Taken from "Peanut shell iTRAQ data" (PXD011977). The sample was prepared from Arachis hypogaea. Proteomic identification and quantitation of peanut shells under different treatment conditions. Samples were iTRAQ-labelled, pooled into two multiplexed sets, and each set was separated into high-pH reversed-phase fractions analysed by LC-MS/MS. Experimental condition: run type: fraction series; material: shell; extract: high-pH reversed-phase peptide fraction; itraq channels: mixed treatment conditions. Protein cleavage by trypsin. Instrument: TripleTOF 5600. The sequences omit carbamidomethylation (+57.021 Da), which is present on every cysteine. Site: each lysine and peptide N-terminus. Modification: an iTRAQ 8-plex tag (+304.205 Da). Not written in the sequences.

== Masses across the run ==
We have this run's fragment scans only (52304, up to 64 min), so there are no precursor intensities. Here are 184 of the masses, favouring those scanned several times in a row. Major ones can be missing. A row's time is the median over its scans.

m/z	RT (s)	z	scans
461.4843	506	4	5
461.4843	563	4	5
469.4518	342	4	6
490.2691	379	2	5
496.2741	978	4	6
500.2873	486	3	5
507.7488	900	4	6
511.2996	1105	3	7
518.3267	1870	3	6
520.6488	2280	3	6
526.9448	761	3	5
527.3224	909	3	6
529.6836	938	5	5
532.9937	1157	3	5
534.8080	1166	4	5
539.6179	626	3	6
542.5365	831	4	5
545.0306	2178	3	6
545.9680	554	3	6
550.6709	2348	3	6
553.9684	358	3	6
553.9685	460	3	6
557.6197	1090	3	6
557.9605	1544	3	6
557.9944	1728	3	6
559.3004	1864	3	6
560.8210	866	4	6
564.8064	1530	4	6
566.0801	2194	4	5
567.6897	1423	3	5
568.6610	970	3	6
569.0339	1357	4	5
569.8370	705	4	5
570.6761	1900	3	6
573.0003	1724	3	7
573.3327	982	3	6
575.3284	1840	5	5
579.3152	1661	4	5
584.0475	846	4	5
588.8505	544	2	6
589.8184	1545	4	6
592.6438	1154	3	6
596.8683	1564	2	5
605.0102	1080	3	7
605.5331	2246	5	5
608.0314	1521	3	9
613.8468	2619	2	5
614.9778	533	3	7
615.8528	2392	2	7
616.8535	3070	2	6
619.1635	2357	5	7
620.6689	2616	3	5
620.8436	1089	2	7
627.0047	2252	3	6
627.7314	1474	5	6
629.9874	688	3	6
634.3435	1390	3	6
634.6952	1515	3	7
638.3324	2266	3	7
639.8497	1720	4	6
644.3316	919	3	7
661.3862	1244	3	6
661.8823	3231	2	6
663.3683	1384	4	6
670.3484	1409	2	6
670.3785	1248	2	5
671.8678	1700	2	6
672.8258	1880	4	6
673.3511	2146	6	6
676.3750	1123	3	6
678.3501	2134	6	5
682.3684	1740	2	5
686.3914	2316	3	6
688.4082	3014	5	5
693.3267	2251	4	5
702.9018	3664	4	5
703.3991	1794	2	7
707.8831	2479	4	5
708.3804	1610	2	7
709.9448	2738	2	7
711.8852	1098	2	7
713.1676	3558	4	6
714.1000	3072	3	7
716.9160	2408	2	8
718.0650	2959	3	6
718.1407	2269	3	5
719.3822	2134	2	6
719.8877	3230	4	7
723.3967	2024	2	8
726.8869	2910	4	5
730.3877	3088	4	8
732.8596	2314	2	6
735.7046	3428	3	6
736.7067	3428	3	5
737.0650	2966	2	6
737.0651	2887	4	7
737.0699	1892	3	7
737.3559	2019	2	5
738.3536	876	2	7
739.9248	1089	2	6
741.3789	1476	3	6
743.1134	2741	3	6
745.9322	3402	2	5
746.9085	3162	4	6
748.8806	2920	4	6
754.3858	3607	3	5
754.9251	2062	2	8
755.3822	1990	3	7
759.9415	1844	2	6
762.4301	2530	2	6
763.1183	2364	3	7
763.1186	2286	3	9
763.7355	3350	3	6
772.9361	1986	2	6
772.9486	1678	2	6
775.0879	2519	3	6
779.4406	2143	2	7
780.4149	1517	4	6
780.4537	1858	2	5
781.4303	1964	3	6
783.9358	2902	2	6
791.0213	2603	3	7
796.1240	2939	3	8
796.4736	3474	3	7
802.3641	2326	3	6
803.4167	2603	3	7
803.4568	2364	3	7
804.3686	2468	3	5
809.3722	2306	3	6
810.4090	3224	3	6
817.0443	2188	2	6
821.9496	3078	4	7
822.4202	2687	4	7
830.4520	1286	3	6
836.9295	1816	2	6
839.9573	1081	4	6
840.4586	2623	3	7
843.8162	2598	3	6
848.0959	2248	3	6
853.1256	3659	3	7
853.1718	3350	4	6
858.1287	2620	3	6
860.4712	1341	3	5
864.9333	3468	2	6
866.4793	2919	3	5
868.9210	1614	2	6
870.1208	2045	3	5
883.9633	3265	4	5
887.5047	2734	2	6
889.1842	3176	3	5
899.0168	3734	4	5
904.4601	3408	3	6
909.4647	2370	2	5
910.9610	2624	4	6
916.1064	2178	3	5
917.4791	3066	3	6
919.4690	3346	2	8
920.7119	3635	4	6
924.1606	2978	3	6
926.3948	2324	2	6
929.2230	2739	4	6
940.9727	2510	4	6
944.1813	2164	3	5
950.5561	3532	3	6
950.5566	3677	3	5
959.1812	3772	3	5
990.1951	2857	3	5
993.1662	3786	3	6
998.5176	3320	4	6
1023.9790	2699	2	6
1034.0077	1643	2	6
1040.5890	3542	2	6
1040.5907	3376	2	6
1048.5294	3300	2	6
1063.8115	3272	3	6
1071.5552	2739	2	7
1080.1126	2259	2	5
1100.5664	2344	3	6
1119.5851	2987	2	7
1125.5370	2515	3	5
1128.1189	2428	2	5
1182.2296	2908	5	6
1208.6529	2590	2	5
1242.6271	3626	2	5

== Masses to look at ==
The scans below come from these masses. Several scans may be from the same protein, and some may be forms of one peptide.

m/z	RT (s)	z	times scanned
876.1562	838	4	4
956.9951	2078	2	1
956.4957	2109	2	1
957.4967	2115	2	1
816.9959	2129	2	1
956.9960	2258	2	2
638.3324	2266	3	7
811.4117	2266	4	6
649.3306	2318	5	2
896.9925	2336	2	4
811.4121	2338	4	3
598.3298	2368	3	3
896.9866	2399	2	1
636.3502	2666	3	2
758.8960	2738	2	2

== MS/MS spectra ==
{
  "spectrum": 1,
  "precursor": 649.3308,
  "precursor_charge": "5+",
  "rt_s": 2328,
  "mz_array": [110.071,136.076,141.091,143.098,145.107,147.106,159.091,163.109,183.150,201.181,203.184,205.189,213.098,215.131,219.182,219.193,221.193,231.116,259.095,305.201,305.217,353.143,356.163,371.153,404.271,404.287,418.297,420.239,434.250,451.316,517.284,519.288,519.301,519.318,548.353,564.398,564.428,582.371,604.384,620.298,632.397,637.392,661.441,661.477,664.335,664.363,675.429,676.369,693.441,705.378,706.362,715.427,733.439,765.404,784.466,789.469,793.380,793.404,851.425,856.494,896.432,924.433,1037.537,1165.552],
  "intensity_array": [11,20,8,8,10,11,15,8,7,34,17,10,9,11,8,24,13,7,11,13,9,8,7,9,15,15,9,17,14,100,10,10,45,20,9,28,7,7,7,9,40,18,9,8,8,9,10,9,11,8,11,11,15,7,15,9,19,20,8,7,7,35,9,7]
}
Top hit: VDLTPDGTFTFSASAGSADNQYELK
Estimated probability: 0.90
Alternatives: n/a
Protein: Co-chaperone protein p23 (Ahy_A06g027034, A0A445CMF2)
Peak identities:
imm Y	136.076
int TPDG	371.153
b1	404.287
y4-NH3++	420.239
y1	451.316
b2	519.301
y2	564.398
a3	604.384
b3	632.397
y3-H2O	675.429
y3	693.441
y10-NH3++	706.362
b4-H2O	715.427
b4	733.439
y4	856.494

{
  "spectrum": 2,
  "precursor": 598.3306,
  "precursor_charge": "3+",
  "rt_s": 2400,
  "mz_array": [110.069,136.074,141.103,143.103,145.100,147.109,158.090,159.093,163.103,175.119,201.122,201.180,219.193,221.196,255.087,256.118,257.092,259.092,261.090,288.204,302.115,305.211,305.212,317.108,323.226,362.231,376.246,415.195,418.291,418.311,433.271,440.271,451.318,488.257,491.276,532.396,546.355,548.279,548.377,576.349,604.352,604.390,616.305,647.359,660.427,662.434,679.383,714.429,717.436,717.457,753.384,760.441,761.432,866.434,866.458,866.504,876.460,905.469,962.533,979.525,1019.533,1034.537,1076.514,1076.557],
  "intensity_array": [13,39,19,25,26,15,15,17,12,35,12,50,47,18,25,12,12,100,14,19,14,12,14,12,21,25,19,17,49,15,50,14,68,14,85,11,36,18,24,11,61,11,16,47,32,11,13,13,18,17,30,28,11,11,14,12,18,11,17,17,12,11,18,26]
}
Top hit: GELIGGSDIVMELR
Estimated probability: 0.99
Alternatives: n/a
Protein: Thioredoxin domain-containing protein (Ahy_A03g011579, A0A445DR51)
Peak identities:
y1-NH3	158.090
y1	175.119
y2	288.204
intact tag	305.212
int GGSD	317.108
b1	362.231
b2	491.276
y4	548.279
b3	604.352
y5	647.359
b4	717.436
y6	760.441
y9	1019.533
y10	1076.557

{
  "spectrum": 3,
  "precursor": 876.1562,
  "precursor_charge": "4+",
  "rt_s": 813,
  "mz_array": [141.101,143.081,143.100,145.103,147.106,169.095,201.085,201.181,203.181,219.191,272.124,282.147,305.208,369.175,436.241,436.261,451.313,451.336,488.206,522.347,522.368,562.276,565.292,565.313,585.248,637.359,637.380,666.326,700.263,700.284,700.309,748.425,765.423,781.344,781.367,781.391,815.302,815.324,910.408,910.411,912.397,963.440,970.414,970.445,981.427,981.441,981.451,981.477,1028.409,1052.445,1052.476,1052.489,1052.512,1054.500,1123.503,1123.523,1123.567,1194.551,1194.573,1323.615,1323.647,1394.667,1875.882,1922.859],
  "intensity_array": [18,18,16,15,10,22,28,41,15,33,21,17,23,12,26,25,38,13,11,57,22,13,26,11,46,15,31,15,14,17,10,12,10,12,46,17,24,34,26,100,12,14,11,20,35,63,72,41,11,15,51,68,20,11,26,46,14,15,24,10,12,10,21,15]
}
Top hit: METDEAAAAEAPAPPSSTDN[Deamidated]DVNM[Oxidation]QDAK
Estimated probability: 0.40
Alternatives: METDEAAAAEAPAPPSSTDNDVN[Deamidated]M[Oxidation]QDAK 0.35; METDEAAAAEAPAPPSSTDNDVNM[Oxidation]Q[Deamidated]DAK 0.10
Protein: Uncharacterized protein (Ahy_A07g037359, A0A445CIH8)
Peak identities under the best match:
int EAA	272.124
int PPS	282.147
int AEAP	369.175
b1	436.261
y1	451.313
y2	522.347
b2	565.292
int PPSSTD	585.248
y3	637.380
y4-NH3	748.425
b4	781.367
b5	910.411
b6-H2O	963.440
y15++	970.445
b6	981.451
b7	1052.489
y17++	1054.500
b8	1123.523
b9	1194.551
b10	1323.615
b11	1394.667
y15-CH4SO	1875.882
y15-NH3	1922.859

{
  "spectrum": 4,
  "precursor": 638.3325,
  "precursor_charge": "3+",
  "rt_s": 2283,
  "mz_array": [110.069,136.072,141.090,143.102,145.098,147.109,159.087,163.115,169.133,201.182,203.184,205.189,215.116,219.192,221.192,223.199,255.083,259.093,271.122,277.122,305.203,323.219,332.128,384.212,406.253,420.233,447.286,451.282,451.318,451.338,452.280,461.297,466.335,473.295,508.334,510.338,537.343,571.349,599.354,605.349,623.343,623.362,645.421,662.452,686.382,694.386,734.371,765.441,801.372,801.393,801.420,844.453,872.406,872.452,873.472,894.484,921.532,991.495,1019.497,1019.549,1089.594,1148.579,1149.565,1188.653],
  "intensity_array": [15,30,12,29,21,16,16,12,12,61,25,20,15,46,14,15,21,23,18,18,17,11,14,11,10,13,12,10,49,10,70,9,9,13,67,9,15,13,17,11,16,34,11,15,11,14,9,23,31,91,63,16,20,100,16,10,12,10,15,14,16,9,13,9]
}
Top hit: FFSDAFEAAN[Deamidated]GK
Estimated probability: 0.99
Alternatives: n/a
Protein: Subtilisin-like protease (Ahy_B04g073476, A0A444ZQH8)
Peak identities:
y1	451.318
b1	452.280
y2	508.334
a2	571.349
b2	599.354
y3	623.362
b3	686.382
y5	765.441
b4	801.420
a5	844.453
b5	872.452
y6	894.484
b6	1019.497
b7	1148.579

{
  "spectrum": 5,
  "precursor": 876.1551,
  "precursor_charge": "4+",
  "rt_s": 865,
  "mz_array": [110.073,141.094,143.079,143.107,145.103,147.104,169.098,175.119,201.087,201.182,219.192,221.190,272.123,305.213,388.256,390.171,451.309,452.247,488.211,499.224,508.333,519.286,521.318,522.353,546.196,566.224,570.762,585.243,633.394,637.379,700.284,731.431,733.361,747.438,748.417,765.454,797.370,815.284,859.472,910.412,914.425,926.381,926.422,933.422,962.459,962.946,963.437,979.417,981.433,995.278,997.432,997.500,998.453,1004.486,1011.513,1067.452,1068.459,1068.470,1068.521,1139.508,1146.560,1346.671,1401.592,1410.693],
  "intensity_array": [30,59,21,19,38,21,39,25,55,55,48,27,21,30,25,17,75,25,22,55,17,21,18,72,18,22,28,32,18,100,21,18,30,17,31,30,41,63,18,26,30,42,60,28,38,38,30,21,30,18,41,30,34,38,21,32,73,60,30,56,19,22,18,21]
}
Top hit: M[Oxidation]ETDEAAAAEAPAPPSSTDNDVN[Deamidated]MQDAK
Estimated probability: 0.60
Alternatives: M[Oxidation]ETDEAAAAEAPAPPSSTDNDVNMQ[Deamidated]DAK 0.10; M[Oxidation]ETDEAAAAEAPAPPSSTDN[Deamidated]DVNMQDAK 0.10
Protein: Uncharacterized protein (Ahy_A07g037359, A0A445CIH8)
Peak identities under the best match:
int EAA	272.123
intact tag	305.213
b1	452.247
y2	522.353
y3	637.379
b4-CH4SO	733.361
y4-H2O	747.438
y4-NH3	748.417
y4	765.454
b4	797.370
b5	926.422
y15++	962.459
b6-H2O	979.417
b6	997.432
b7-CH4SO	1004.486
y6	1011.513
b7	1068.470
b8	1139.508
b9-CH4SO	1146.560

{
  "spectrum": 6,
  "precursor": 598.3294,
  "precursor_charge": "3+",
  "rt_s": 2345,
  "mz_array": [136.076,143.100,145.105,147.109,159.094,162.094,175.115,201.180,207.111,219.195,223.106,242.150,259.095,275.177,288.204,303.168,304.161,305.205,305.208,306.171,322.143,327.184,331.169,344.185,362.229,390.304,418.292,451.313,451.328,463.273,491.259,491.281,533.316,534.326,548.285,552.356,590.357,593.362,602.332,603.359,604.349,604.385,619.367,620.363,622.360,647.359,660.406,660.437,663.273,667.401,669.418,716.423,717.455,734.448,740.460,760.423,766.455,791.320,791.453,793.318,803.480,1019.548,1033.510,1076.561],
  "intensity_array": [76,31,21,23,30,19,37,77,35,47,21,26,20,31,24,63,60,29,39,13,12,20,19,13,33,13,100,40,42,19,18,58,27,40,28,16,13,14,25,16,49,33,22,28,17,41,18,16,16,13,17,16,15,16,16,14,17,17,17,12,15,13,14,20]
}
Same precursor as scan 2. The peaks in common include scan 2's b1, b2, b3, y2, y4, y5 and y10.
Top hit: GELIGGSDIVMELR
Estimated probability: 0.99
Alternatives: n/a
Protein: Thioredoxin domain-containing protein (Ahy_A03g011579, A0A445DR51)
Peak identities:
y2	288.204
b1	362.229
a2	463.273
b2	491.281
y4	548.285
b3	604.349
y5	647.359
b4	717.455
y10	1076.561

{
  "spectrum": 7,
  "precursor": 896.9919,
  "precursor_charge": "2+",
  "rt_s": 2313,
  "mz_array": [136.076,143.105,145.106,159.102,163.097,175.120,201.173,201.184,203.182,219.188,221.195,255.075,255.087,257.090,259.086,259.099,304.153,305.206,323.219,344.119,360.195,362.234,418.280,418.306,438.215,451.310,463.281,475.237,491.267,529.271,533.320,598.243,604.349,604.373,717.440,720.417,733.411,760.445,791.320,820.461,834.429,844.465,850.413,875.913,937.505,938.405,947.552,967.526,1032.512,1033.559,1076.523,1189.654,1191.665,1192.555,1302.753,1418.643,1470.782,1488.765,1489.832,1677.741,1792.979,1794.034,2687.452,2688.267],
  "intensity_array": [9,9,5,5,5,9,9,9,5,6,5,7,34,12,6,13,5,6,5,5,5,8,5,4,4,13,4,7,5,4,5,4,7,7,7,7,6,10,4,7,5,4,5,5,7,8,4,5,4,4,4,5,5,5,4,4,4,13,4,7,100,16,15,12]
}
Same neutral mass as scan 2, at another charge. Shared peaks include scan 2's b1, b2, b3, b4, y1 and y6.
Top hit: GELIGGSDIVMELR
Estimated probability: 0.90
Alternatives: n/a
Protein: Thioredoxin domain-containing protein (Ahy_A03g011579, A0A445DR51)
Peak identities:
y1	175.120
b1	362.234
a2	463.281
b2	491.267
b3	604.349
b4	717.440
y6	760.445
b8	1033.559
y10	1076.523
precursor	1792.979

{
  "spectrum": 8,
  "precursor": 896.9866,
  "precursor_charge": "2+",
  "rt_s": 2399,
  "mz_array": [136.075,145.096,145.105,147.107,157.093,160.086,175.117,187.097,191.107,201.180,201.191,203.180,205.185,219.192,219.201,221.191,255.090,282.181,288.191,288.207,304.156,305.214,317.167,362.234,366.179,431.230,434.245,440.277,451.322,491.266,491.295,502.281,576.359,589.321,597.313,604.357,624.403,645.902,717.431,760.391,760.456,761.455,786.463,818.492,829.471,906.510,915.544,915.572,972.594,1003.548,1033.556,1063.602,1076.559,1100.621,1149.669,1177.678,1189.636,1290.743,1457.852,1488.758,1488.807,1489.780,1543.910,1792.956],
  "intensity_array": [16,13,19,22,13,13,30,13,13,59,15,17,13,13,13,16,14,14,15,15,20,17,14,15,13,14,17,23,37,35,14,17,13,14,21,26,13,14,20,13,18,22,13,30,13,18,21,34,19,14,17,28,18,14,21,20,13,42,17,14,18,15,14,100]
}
Same neutral mass as scan 6, in a different charge state. Recurring here: that scan's b1, b3, y2 and y10.
Top hit: GELIGGSDIVMELR
Estimated probability: 0.90
Alternatives: n/a
Protein: Thioredoxin domain-containing protein (Ahy_A03g011579, A0A445DR51)
Peak identities:
y1	175.117
y2	288.207
intact tag	305.214
b1	362.234
a3	576.359
b3	604.357
b4	717.431
b8	1033.556
y10	1076.559
y11	1189.636

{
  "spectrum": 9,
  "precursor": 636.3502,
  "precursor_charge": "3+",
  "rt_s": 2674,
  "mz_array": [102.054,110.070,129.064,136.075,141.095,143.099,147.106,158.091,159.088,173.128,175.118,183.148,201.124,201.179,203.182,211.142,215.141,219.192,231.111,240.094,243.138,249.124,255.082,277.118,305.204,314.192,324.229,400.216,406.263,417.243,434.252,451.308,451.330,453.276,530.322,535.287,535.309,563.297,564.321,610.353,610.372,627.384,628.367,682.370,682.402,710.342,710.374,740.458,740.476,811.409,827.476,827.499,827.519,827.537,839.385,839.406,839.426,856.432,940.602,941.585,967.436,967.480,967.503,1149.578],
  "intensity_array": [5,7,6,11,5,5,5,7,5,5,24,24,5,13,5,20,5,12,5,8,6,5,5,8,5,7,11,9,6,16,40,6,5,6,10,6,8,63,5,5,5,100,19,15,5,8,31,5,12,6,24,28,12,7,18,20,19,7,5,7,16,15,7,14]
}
Top hit: EEFEQLSIPILER
Estimated probability: 0.99
Alternatives: n/a
Protein: Uncharacterized protein (Ahy_A07g037359, A0A445CIH8)
Peak identities:
imm E	102.054
y1-NH3	158.091
int LS-CO	173.128
y1	175.118
int IP-CO	183.148
int LS	201.124
int IP	211.142
int EF-CO	249.124
int EF	277.118
y5++	314.192
int IPI	324.229
y3-NH3	400.216
a1	406.263
y3	417.243
b1	434.252
y4	530.322
a2	535.309
b2	563.297
y5-NH3	610.353
y5	627.384
a3	682.370
b3	710.374
y6	740.458
a4	811.409
y7	827.499
b4	839.406
b5	967.480
b7-H2O	1149.578

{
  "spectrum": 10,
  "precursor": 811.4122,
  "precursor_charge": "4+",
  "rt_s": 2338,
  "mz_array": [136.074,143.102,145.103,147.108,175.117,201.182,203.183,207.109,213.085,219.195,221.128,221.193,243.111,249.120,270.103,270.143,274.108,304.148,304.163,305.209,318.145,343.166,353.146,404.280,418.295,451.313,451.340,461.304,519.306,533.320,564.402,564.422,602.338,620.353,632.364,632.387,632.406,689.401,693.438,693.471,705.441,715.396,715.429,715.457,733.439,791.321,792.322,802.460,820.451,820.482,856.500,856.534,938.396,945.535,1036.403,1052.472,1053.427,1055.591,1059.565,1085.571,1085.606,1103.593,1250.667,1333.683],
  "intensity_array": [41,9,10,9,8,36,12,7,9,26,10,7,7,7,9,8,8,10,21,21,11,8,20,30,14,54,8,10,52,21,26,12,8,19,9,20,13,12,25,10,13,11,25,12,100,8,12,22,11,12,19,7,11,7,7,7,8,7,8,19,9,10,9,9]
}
Same neutral mass as scan 1, in a different charge state and at about the same time. Recurring here: scan 1's b1, b2, b3, b4, y1, y2, y3 and y4.
Top hit: VDLTPDGTFTFSASAGSADNQYELK
Estimated probability: 0.90
Alternatives: n/a
Protein: Co-chaperone protein p23 (Ahy_A06g027034, A0A445CMF2)
Peak identities:
imm Y	136.074
int PD	213.085
intact tag	305.209
b1	404.280
y1	451.313
b2	519.306
y2	564.402
b3	632.387
y3	693.438
a4	705.441
b4-H2O	715.429
b4	733.439
y4	856.500
b6	945.535
b8-H2O	1085.571
b8	1103.593
b9	1250.667
b10-H2O	1333.683

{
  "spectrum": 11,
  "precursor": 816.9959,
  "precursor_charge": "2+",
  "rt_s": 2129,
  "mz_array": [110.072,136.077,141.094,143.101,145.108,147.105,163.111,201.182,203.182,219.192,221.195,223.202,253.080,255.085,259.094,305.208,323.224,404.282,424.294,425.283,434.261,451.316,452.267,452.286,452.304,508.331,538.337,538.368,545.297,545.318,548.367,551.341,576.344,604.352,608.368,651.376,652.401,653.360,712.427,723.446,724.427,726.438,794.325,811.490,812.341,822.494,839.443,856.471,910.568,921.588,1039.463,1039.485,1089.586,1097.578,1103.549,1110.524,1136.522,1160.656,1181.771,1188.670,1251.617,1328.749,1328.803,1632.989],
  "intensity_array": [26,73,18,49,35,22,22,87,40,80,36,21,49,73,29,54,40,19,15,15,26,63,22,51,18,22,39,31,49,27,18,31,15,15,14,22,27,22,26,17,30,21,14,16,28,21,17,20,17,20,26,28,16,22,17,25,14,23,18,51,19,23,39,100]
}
Top hit: FVTAVVGFGK
Estimated probability: 0.99
Alternatives: n/a
Protein: 40S ribosomal protein S30 (A0A0A6ZDX5)
Peak identities:
a1	424.294
y1	451.316
b1	452.286
y2	508.331
b2	551.341
b3	652.401
y4	712.427
b4	723.446
y5	811.490
b5	822.494
y6	910.568
b6	921.588
precursor	1632.989

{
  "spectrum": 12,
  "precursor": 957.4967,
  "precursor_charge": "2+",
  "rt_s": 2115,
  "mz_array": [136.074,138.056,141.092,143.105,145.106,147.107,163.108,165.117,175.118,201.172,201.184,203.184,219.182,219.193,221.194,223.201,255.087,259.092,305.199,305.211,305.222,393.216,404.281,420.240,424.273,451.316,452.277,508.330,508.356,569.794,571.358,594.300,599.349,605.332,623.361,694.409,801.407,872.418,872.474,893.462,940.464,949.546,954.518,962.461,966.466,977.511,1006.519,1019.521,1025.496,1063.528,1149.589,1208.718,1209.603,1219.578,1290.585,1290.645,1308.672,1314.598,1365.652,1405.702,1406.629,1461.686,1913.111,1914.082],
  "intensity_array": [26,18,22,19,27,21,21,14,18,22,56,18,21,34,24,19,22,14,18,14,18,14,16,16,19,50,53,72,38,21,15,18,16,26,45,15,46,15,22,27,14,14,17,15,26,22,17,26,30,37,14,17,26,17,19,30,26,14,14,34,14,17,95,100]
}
Top hit: FFSDAFEAAN[Deamidated]GK selected as M+1
Estimated probability: 0.90
Alternatives: n/a
Protein: Subtilisin-like protease (Ahy_B04g073476, A0A444ZQH8)
Peak identities:
intact tag	305.211
y1	451.316
b1	452.277
y2	508.330
a2	571.358
b2	599.349
y3	623.361
y4	694.409
b4	801.407
b6	1019.521
y9-H2O	1209.603
b8	1219.578
b9	1290.645

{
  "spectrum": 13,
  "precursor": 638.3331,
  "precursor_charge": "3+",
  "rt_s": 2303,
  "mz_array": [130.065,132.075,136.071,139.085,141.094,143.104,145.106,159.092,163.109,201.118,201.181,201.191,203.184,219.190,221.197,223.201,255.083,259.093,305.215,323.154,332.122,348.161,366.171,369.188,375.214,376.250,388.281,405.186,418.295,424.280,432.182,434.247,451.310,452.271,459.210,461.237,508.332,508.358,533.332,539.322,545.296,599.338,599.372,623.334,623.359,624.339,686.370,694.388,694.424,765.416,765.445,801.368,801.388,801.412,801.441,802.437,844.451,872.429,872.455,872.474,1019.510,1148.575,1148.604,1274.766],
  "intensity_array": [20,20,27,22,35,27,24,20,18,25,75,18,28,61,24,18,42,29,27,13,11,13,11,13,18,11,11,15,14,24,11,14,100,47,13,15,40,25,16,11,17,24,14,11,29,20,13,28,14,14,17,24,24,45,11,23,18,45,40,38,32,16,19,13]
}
Same precursor as scan 4 and at about the same time. Recurring here: scan 4's b4, b5, b6, b7, y1, y2, y3 and y5.
Top hit: FFSDAFEAAN[Deamidated]GK
Estimated probability: 0.90
Alternatives: n/a
Protein: Subtilisin-like protease (Ahy_B04g073476, A0A444ZQH8)
Peak identities:
a1	424.280
y1	451.310
b1	452.271
y2	508.332
b2	599.338
y3	623.359
b3	686.370
y4	694.388
y5	765.445
b4	801.412
b5	872.455
b6	1019.510
b7	1148.575

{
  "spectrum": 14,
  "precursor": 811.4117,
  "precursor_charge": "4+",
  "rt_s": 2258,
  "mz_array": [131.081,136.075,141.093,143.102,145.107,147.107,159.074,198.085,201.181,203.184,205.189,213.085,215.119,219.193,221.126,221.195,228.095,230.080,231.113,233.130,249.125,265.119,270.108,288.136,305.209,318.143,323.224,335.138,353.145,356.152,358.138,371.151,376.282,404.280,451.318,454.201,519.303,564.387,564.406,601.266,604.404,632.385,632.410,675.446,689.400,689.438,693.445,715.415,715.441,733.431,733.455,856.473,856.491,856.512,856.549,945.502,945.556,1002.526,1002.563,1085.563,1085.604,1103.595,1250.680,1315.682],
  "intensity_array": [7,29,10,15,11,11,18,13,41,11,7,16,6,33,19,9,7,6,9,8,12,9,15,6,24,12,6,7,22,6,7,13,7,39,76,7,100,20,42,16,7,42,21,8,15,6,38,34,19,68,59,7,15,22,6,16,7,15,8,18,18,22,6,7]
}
The same neutral mass as scan 1, at another charge. Recurring here: scan 1's b1, b2, b3, b4, y1, y2, y3 and y4.
Top hit: VDLTPDGTFTFSASAGSADNQYELK
Estimated probability: 0.99
Alternatives: n/a
Protein: Co-chaperone protein p23 (Ahy_A06g027034, A0A445CMF2)
Peak identities:
int GT-CO	131.081
imm Y	136.075
int GT	159.074
int PD	213.085
int TF-H2O	231.113
int TF	249.125
int PDG	270.108
int DNQ	358.138
a1	376.282
b1	404.280
y1	451.318
b2	519.303
y2	564.406
a3	604.404
b3	632.385
y3-H2O	675.446
y3	693.445
b4-H2O	715.441
b4	733.431
y4	856.512
b6	945.502
b7	1002.526
b8-H2O	1085.563
b8	1103.595
b9	1250.680

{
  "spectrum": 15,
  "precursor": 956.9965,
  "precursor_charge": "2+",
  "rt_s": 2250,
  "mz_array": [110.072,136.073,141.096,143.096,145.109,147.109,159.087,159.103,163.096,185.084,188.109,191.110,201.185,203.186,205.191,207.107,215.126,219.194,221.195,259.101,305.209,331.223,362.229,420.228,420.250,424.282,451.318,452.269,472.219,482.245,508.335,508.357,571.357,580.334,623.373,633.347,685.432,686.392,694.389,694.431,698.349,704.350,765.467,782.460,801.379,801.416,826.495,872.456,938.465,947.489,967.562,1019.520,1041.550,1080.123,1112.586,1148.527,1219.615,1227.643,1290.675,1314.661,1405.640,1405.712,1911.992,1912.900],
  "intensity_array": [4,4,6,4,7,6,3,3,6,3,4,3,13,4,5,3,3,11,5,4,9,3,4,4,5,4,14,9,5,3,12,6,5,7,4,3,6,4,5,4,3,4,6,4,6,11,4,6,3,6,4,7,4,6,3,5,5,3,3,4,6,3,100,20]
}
The same neutral mass as scan 13, in a different charge state. Shared peaks include that scan's b4, b5, b6, y1, y2 and y3.
Top hit: FFSDAFEAAN[Deamidated]GK
Estimated probability: 0.99
Alternatives: n/a
Protein: Subtilisin-like protease (Ahy_B04g073476, A0A444ZQH8)
Peak identities:
a1	424.282
y1	451.318
y2	508.335
a2	571.357
y3	623.373
b3	686.392
b4	801.416
b5	872.456
b6	1019.520
y7	1041.550
y8	1112.586
b8	1219.615
y9	1227.643
y10	1314.661
b10	1405.640

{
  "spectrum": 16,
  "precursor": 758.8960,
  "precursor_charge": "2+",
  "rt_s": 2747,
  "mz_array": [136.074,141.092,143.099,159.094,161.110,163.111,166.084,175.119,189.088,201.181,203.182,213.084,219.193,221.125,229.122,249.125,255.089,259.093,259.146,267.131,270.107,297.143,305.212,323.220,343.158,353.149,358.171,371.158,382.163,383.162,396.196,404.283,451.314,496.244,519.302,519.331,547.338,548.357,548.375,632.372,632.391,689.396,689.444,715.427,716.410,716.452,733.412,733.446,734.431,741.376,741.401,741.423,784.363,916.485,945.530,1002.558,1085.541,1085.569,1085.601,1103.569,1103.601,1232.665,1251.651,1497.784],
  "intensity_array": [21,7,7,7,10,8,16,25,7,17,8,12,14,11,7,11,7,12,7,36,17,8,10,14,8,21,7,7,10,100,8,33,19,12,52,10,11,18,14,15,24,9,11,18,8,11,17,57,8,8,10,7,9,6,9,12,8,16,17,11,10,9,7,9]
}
Relative to scan 1, the neutral mass is about 1725.84 Da lighter. Shared peaks include scan 1's b1, b2, b3 and b4.
Top hit: VDLTPDGTFTF
Estimated probability: 0.99
Alternatives: n/a
Protein: Co-chaperone protein p23 (Ahy_A06g027034, A0A445CMF2)
Peak identities:
y1	166.084
y2-H2O	249.125
y2	267.131
intact tag	305.212
int TPDG	371.158
y3-H2O	396.196
b1	404.283
b2	519.302
b3	632.391
b4-H2O	715.427
b4	733.446
y7	784.363
b6	945.530
b7	1002.558
b8-H2O	1085.569
b8	1103.601
b9-H2O	1232.665

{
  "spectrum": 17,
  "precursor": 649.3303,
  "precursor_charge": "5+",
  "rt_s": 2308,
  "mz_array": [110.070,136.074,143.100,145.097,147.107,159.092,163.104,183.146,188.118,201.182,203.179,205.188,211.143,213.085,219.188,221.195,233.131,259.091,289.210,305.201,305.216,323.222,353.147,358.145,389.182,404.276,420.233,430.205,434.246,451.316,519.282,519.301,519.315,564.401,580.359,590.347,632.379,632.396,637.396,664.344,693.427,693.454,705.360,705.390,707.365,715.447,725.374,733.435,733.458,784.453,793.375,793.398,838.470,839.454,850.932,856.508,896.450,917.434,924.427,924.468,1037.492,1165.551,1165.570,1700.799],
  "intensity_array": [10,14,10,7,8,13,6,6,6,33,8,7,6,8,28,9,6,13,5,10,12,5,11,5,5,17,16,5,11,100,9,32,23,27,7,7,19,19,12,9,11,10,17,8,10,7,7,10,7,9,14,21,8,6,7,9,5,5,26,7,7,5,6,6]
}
The same precursor as scan 1 and at about the same time. The peaks in common include scan 1's b1, b3, b4, y1, y2, y3 and y4.
Top hit: VDLTPDGTFTFSASAGSADNQYELK
Estimated probability: 0.90
Alternatives: n/a
Protein: Co-chaperone protein p23 (Ahy_A06g027034, A0A445CMF2)
Peak identities:
imm Y	136.074
b1	404.276
y1	451.316
b2	519.315
y2	564.401
b3	632.396
y3	693.454
b4	733.435
y4	856.508

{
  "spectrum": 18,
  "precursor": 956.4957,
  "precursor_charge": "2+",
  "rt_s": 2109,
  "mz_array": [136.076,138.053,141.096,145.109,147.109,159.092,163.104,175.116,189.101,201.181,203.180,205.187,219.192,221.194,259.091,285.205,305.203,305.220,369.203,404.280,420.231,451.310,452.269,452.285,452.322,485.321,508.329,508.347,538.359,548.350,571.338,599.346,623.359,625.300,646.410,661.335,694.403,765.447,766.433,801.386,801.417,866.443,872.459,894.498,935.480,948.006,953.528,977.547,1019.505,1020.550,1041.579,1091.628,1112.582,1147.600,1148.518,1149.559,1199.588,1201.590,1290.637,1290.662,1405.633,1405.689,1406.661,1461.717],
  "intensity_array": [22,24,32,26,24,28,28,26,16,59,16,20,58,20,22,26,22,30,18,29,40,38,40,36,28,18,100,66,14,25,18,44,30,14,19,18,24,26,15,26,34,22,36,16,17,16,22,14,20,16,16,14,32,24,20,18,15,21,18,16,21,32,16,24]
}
Relative to scan 4, this peptide measures about 1.00 Da lighter. Shared peaks include scan 4's b1, b2, b4, b5, b6, y1 and y2.
Top hit: FFSDAFEAANGK
Estimated probability: 0.90
Alternatives: n/a
Protein: Subtilisin-like protease (Ahy_B04g073476, A0A444ZQH8)
Peak identities:
y1	451.310
b1	452.285
y2	508.347
b2	599.346
b4	801.417
b5	872.459
precursor-NH3++	948.006
b6	1019.505
b8-H2O	1201.590
b9	1290.637
b11	1461.717

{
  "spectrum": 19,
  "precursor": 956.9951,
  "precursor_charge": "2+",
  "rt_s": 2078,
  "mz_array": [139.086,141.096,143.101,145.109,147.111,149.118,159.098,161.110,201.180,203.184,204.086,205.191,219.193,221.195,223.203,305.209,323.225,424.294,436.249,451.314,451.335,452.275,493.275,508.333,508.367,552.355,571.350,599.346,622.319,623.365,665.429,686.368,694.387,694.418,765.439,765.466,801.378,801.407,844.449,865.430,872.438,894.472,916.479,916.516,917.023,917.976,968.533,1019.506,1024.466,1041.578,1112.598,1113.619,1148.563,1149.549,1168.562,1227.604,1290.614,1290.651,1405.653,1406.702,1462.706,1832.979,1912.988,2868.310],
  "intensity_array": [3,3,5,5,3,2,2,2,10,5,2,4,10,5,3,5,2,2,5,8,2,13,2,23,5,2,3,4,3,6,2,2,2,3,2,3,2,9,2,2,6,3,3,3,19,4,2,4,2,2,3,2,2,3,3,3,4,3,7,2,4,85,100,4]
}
Same neutral mass as scan 4, at another charge, but 3 min earlier. Shared peaks include that scan's b5, b6, b7, y1, y2, y3, y5 and y6.
Top hit: FFSDAFEAAN[Deamidated]GK
Estimated probability: 0.99
Alternatives: n/a
Protein: Subtilisin-like protease (Ahy_B04g073476, A0A444ZQH8)
Peak identities:
intact tag	305.209
a1	424.294
y1	451.314
b1	452.275
y2	508.333
a2	571.350
b2	599.346
y3	623.365
b3	686.368
y4	694.387
y5	765.439
b4	801.407
a5	844.449
b5	872.438
y6	894.472
b6	1019.506
y8	1112.598
b7	1148.563
y9	1227.604
b9	1290.614
b10	1405.653
b11	1462.706

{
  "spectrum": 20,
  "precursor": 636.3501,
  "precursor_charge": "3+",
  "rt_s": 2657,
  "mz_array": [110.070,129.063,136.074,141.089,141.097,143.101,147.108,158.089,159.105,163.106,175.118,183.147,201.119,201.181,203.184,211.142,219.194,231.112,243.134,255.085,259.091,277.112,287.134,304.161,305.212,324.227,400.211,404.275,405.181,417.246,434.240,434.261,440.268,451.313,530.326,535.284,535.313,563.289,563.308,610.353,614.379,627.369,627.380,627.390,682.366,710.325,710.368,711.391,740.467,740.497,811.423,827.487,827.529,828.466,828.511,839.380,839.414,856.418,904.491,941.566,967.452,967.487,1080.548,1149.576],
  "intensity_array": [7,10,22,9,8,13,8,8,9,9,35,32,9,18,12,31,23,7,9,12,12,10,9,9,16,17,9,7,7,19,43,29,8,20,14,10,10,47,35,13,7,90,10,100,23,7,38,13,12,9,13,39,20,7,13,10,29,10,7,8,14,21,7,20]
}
The same precursor as scan 9 and at about the same time. Recurring here: that scan's b3, b4, y1, y3, y4, y5, y6 and y7.
Top hit: EEFEQLSIPILER
Estimated probability: 0.99
Alternatives: n/a
Protein: Uncharacterized protein (Ahy_A07g037359, A0A445CIH8)
Peak identities:
y1-NH3	158.089
y1	175.118
y2-NH3	287.134
y2	304.161
intact tag	305.212
int IPI	324.227
y3	417.246
b1	434.261
y4	530.326
a2	535.313
b2	563.289
y5-NH3	610.353
y5	627.380
a3	682.366
b3	710.368
y6	740.467
y7	827.487
b4	839.414
b5	967.452
b6	1080.548
b7-H2O	1149.576

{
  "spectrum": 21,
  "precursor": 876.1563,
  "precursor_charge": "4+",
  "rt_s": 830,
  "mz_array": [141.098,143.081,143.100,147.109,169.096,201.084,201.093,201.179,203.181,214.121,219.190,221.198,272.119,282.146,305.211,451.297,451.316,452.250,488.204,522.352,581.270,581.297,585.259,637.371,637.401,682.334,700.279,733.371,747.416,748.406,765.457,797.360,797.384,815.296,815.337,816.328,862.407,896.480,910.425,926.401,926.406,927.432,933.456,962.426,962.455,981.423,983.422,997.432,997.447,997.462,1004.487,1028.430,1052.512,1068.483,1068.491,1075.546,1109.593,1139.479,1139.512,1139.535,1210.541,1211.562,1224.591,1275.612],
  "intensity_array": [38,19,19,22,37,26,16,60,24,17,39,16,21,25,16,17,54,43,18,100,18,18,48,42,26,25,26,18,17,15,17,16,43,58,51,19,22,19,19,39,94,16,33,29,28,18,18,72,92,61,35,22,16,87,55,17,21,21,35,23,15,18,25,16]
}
Top hit: M[Oxidation]ETDEAAAAEAPAPPSSTDN[Deamidated]DVNMQDAK
Estimated probability: 0.45
Alternatives: M[Oxidation]ETDEAAAAEAPAPPSSTDNDVNMQDAK selected as M+1 0.35; M[Oxidation]ETDEAAAAEAPAPPSSTDNDVN[Deamidated]MQDAK 0.05
Protein: Uncharacterized protein (Ahy_A07g037359, A0A445CIH8)
Peak identities under the best match:
int PPS	282.146
intact tag	305.211
y1	451.316
b1	452.250
y2	522.352
b2	581.297
y3	637.371
b3	682.334
b4-CH4SO	733.371
y4-H2O	747.416
y4-NH3	748.406
b4	797.360
b5-CH4SO	862.407
y5	896.480
b5	926.406
y15++	962.455
b6	997.447
b7-CH4SO	1004.487
b7	1068.483
y7	1109.593
b8	1139.512
b9	1210.541

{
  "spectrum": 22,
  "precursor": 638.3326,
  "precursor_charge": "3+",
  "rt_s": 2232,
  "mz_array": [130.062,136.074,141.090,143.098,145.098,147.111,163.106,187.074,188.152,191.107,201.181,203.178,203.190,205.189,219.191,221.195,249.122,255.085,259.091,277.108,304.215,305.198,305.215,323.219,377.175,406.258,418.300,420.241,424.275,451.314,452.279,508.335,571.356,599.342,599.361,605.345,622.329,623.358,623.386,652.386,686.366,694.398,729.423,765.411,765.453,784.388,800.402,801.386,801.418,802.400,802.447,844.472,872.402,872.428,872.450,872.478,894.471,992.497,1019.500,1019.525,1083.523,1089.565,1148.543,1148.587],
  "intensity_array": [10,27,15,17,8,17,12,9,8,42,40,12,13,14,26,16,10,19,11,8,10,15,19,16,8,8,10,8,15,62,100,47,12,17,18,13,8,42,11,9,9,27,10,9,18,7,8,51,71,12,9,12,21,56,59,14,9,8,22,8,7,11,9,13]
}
Same precursor as scan 4. Shared peaks include scan 4's b3, b4, b5, y1, y2, y3, y5 and y6.
Top hit: FFSDAFEAAN[Deamidated]GK
Estimated probability: 0.99
Alternatives: n/a
Protein: Subtilisin-like protease (Ahy_B04g073476, A0A444ZQH8)
Peak identities:
a1	424.275
y1	451.314
b1	452.279
y2	508.335
a2	571.356
b2	599.342
y3	623.358
b3	686.366
y4	694.398
y5	765.453
b4	801.418
b5	872.450
y6	894.471
b6	1019.525
b7	1148.543

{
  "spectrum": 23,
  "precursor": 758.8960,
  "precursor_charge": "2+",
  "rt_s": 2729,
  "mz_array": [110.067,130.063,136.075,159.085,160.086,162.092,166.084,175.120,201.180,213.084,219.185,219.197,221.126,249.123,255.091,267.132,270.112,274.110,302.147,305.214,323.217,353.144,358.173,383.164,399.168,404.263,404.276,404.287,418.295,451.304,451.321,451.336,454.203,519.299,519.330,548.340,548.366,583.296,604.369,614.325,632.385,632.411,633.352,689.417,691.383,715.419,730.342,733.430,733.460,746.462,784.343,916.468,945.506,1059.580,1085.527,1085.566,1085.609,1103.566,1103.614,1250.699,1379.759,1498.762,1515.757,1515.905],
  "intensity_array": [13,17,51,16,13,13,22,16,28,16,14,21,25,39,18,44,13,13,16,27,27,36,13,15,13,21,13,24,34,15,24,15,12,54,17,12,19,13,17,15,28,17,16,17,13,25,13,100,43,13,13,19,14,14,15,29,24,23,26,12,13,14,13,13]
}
The same precursor as scan 16 and at about the same time. The peaks in common include scan 16's b1, b2, b3, b4, y1 and y2.
Top hit: VDLTPDGTFTF
Estimated probability: 0.99
Alternatives: n/a
Protein: Co-chaperone protein p23 (Ahy_A06g027034, A0A445CMF2)
Peak identities:
y1	166.084
y2-H2O	249.123
y2	267.132
b1	404.276
b2	519.299
b3	632.385
b4-H2O	715.419
b4	733.430
y7	784.343
b6	945.506
b8-H2O	1085.566
b8	1103.566

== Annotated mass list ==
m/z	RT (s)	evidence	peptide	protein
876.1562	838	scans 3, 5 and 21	M[Oxidation]ETDEAAAAEAPAPPSSTDNDVN[Deamidated]MQDAK (site uncertain)	Uncharacterized protein (A0A445CIH8)
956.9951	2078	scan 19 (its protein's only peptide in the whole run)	FFSDAFEAAN[Deamidated]GK	Subtilisin-like protease (A0A444ZQH8) (rests on one peptide)
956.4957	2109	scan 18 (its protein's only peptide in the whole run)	FFSDAFEAANGK	Subtilisin-like protease (A0A444ZQH8) (rests on one peptide)
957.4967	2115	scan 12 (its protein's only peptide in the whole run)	FFSDAFEAAN[Deamidated]GK selected as M+1	Subtilisin-like protease (A0A444ZQH8) (rests on one peptide)
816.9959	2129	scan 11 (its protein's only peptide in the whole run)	FVTAVVGFGK	40S ribosomal protein S30 (A0A0A6ZDX5) (rests on one peptide)
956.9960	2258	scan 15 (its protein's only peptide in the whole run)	FFSDAFEAAN[Deamidated]GK	Subtilisin-like protease (A0A444ZQH8) (rests on one peptide)
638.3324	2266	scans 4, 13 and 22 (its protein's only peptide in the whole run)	FFSDAFEAAN[Deamidated]GK	Subtilisin-like protease (A0A444ZQH8) (rests on one peptide)
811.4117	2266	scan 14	VDLTPDGTFTFSASAGSADNQYELK	Co-chaperone protein p23 (A0A445CMF2)
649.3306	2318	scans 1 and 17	VDLTPDGTFTFSASAGSADNQYELK	Co-chaperone protein p23 (A0A445CMF2)
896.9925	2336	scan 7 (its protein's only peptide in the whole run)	GELIGGSDIVMELR	Thioredoxin domain-containing protein (A0A445DR51) (rests on one peptide)
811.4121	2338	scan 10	VDLTPDGTFTFSASAGSADNQYELK	Co-chaperone protein p23 (A0A445CMF2)
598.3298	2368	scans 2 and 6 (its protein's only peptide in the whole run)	GELIGGSDIVMELR	Thioredoxin domain-containing protein (A0A445DR51) (rests on one peptide)
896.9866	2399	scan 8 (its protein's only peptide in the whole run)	GELIGGSDIVMELR	Thioredoxin domain-containing protein (A0A445DR51) (rests on one peptide)
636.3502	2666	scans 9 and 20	EEFEQLSIPILER	Uncharacterized protein (A0A445CIH8)
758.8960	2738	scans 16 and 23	VDLTPDGTFTF	Co-chaperone protein p23 (A0A445CMF2)

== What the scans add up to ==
- Scans 1, 10, 14, 16, 17 and 23: 2 peptides of Co-chaperone protein p23 (Ahy_A06g027034, A0A445CMF2). These scans cover residues 30-54 of its 207 residues.
- Scans 3, 5, 9, 20 and 21: 2 peptides of Uncharacterized protein (Ahy_A07g037359, A0A445CIH8). These scans cover residues 301-313 and 520-547 of its 1769 residues.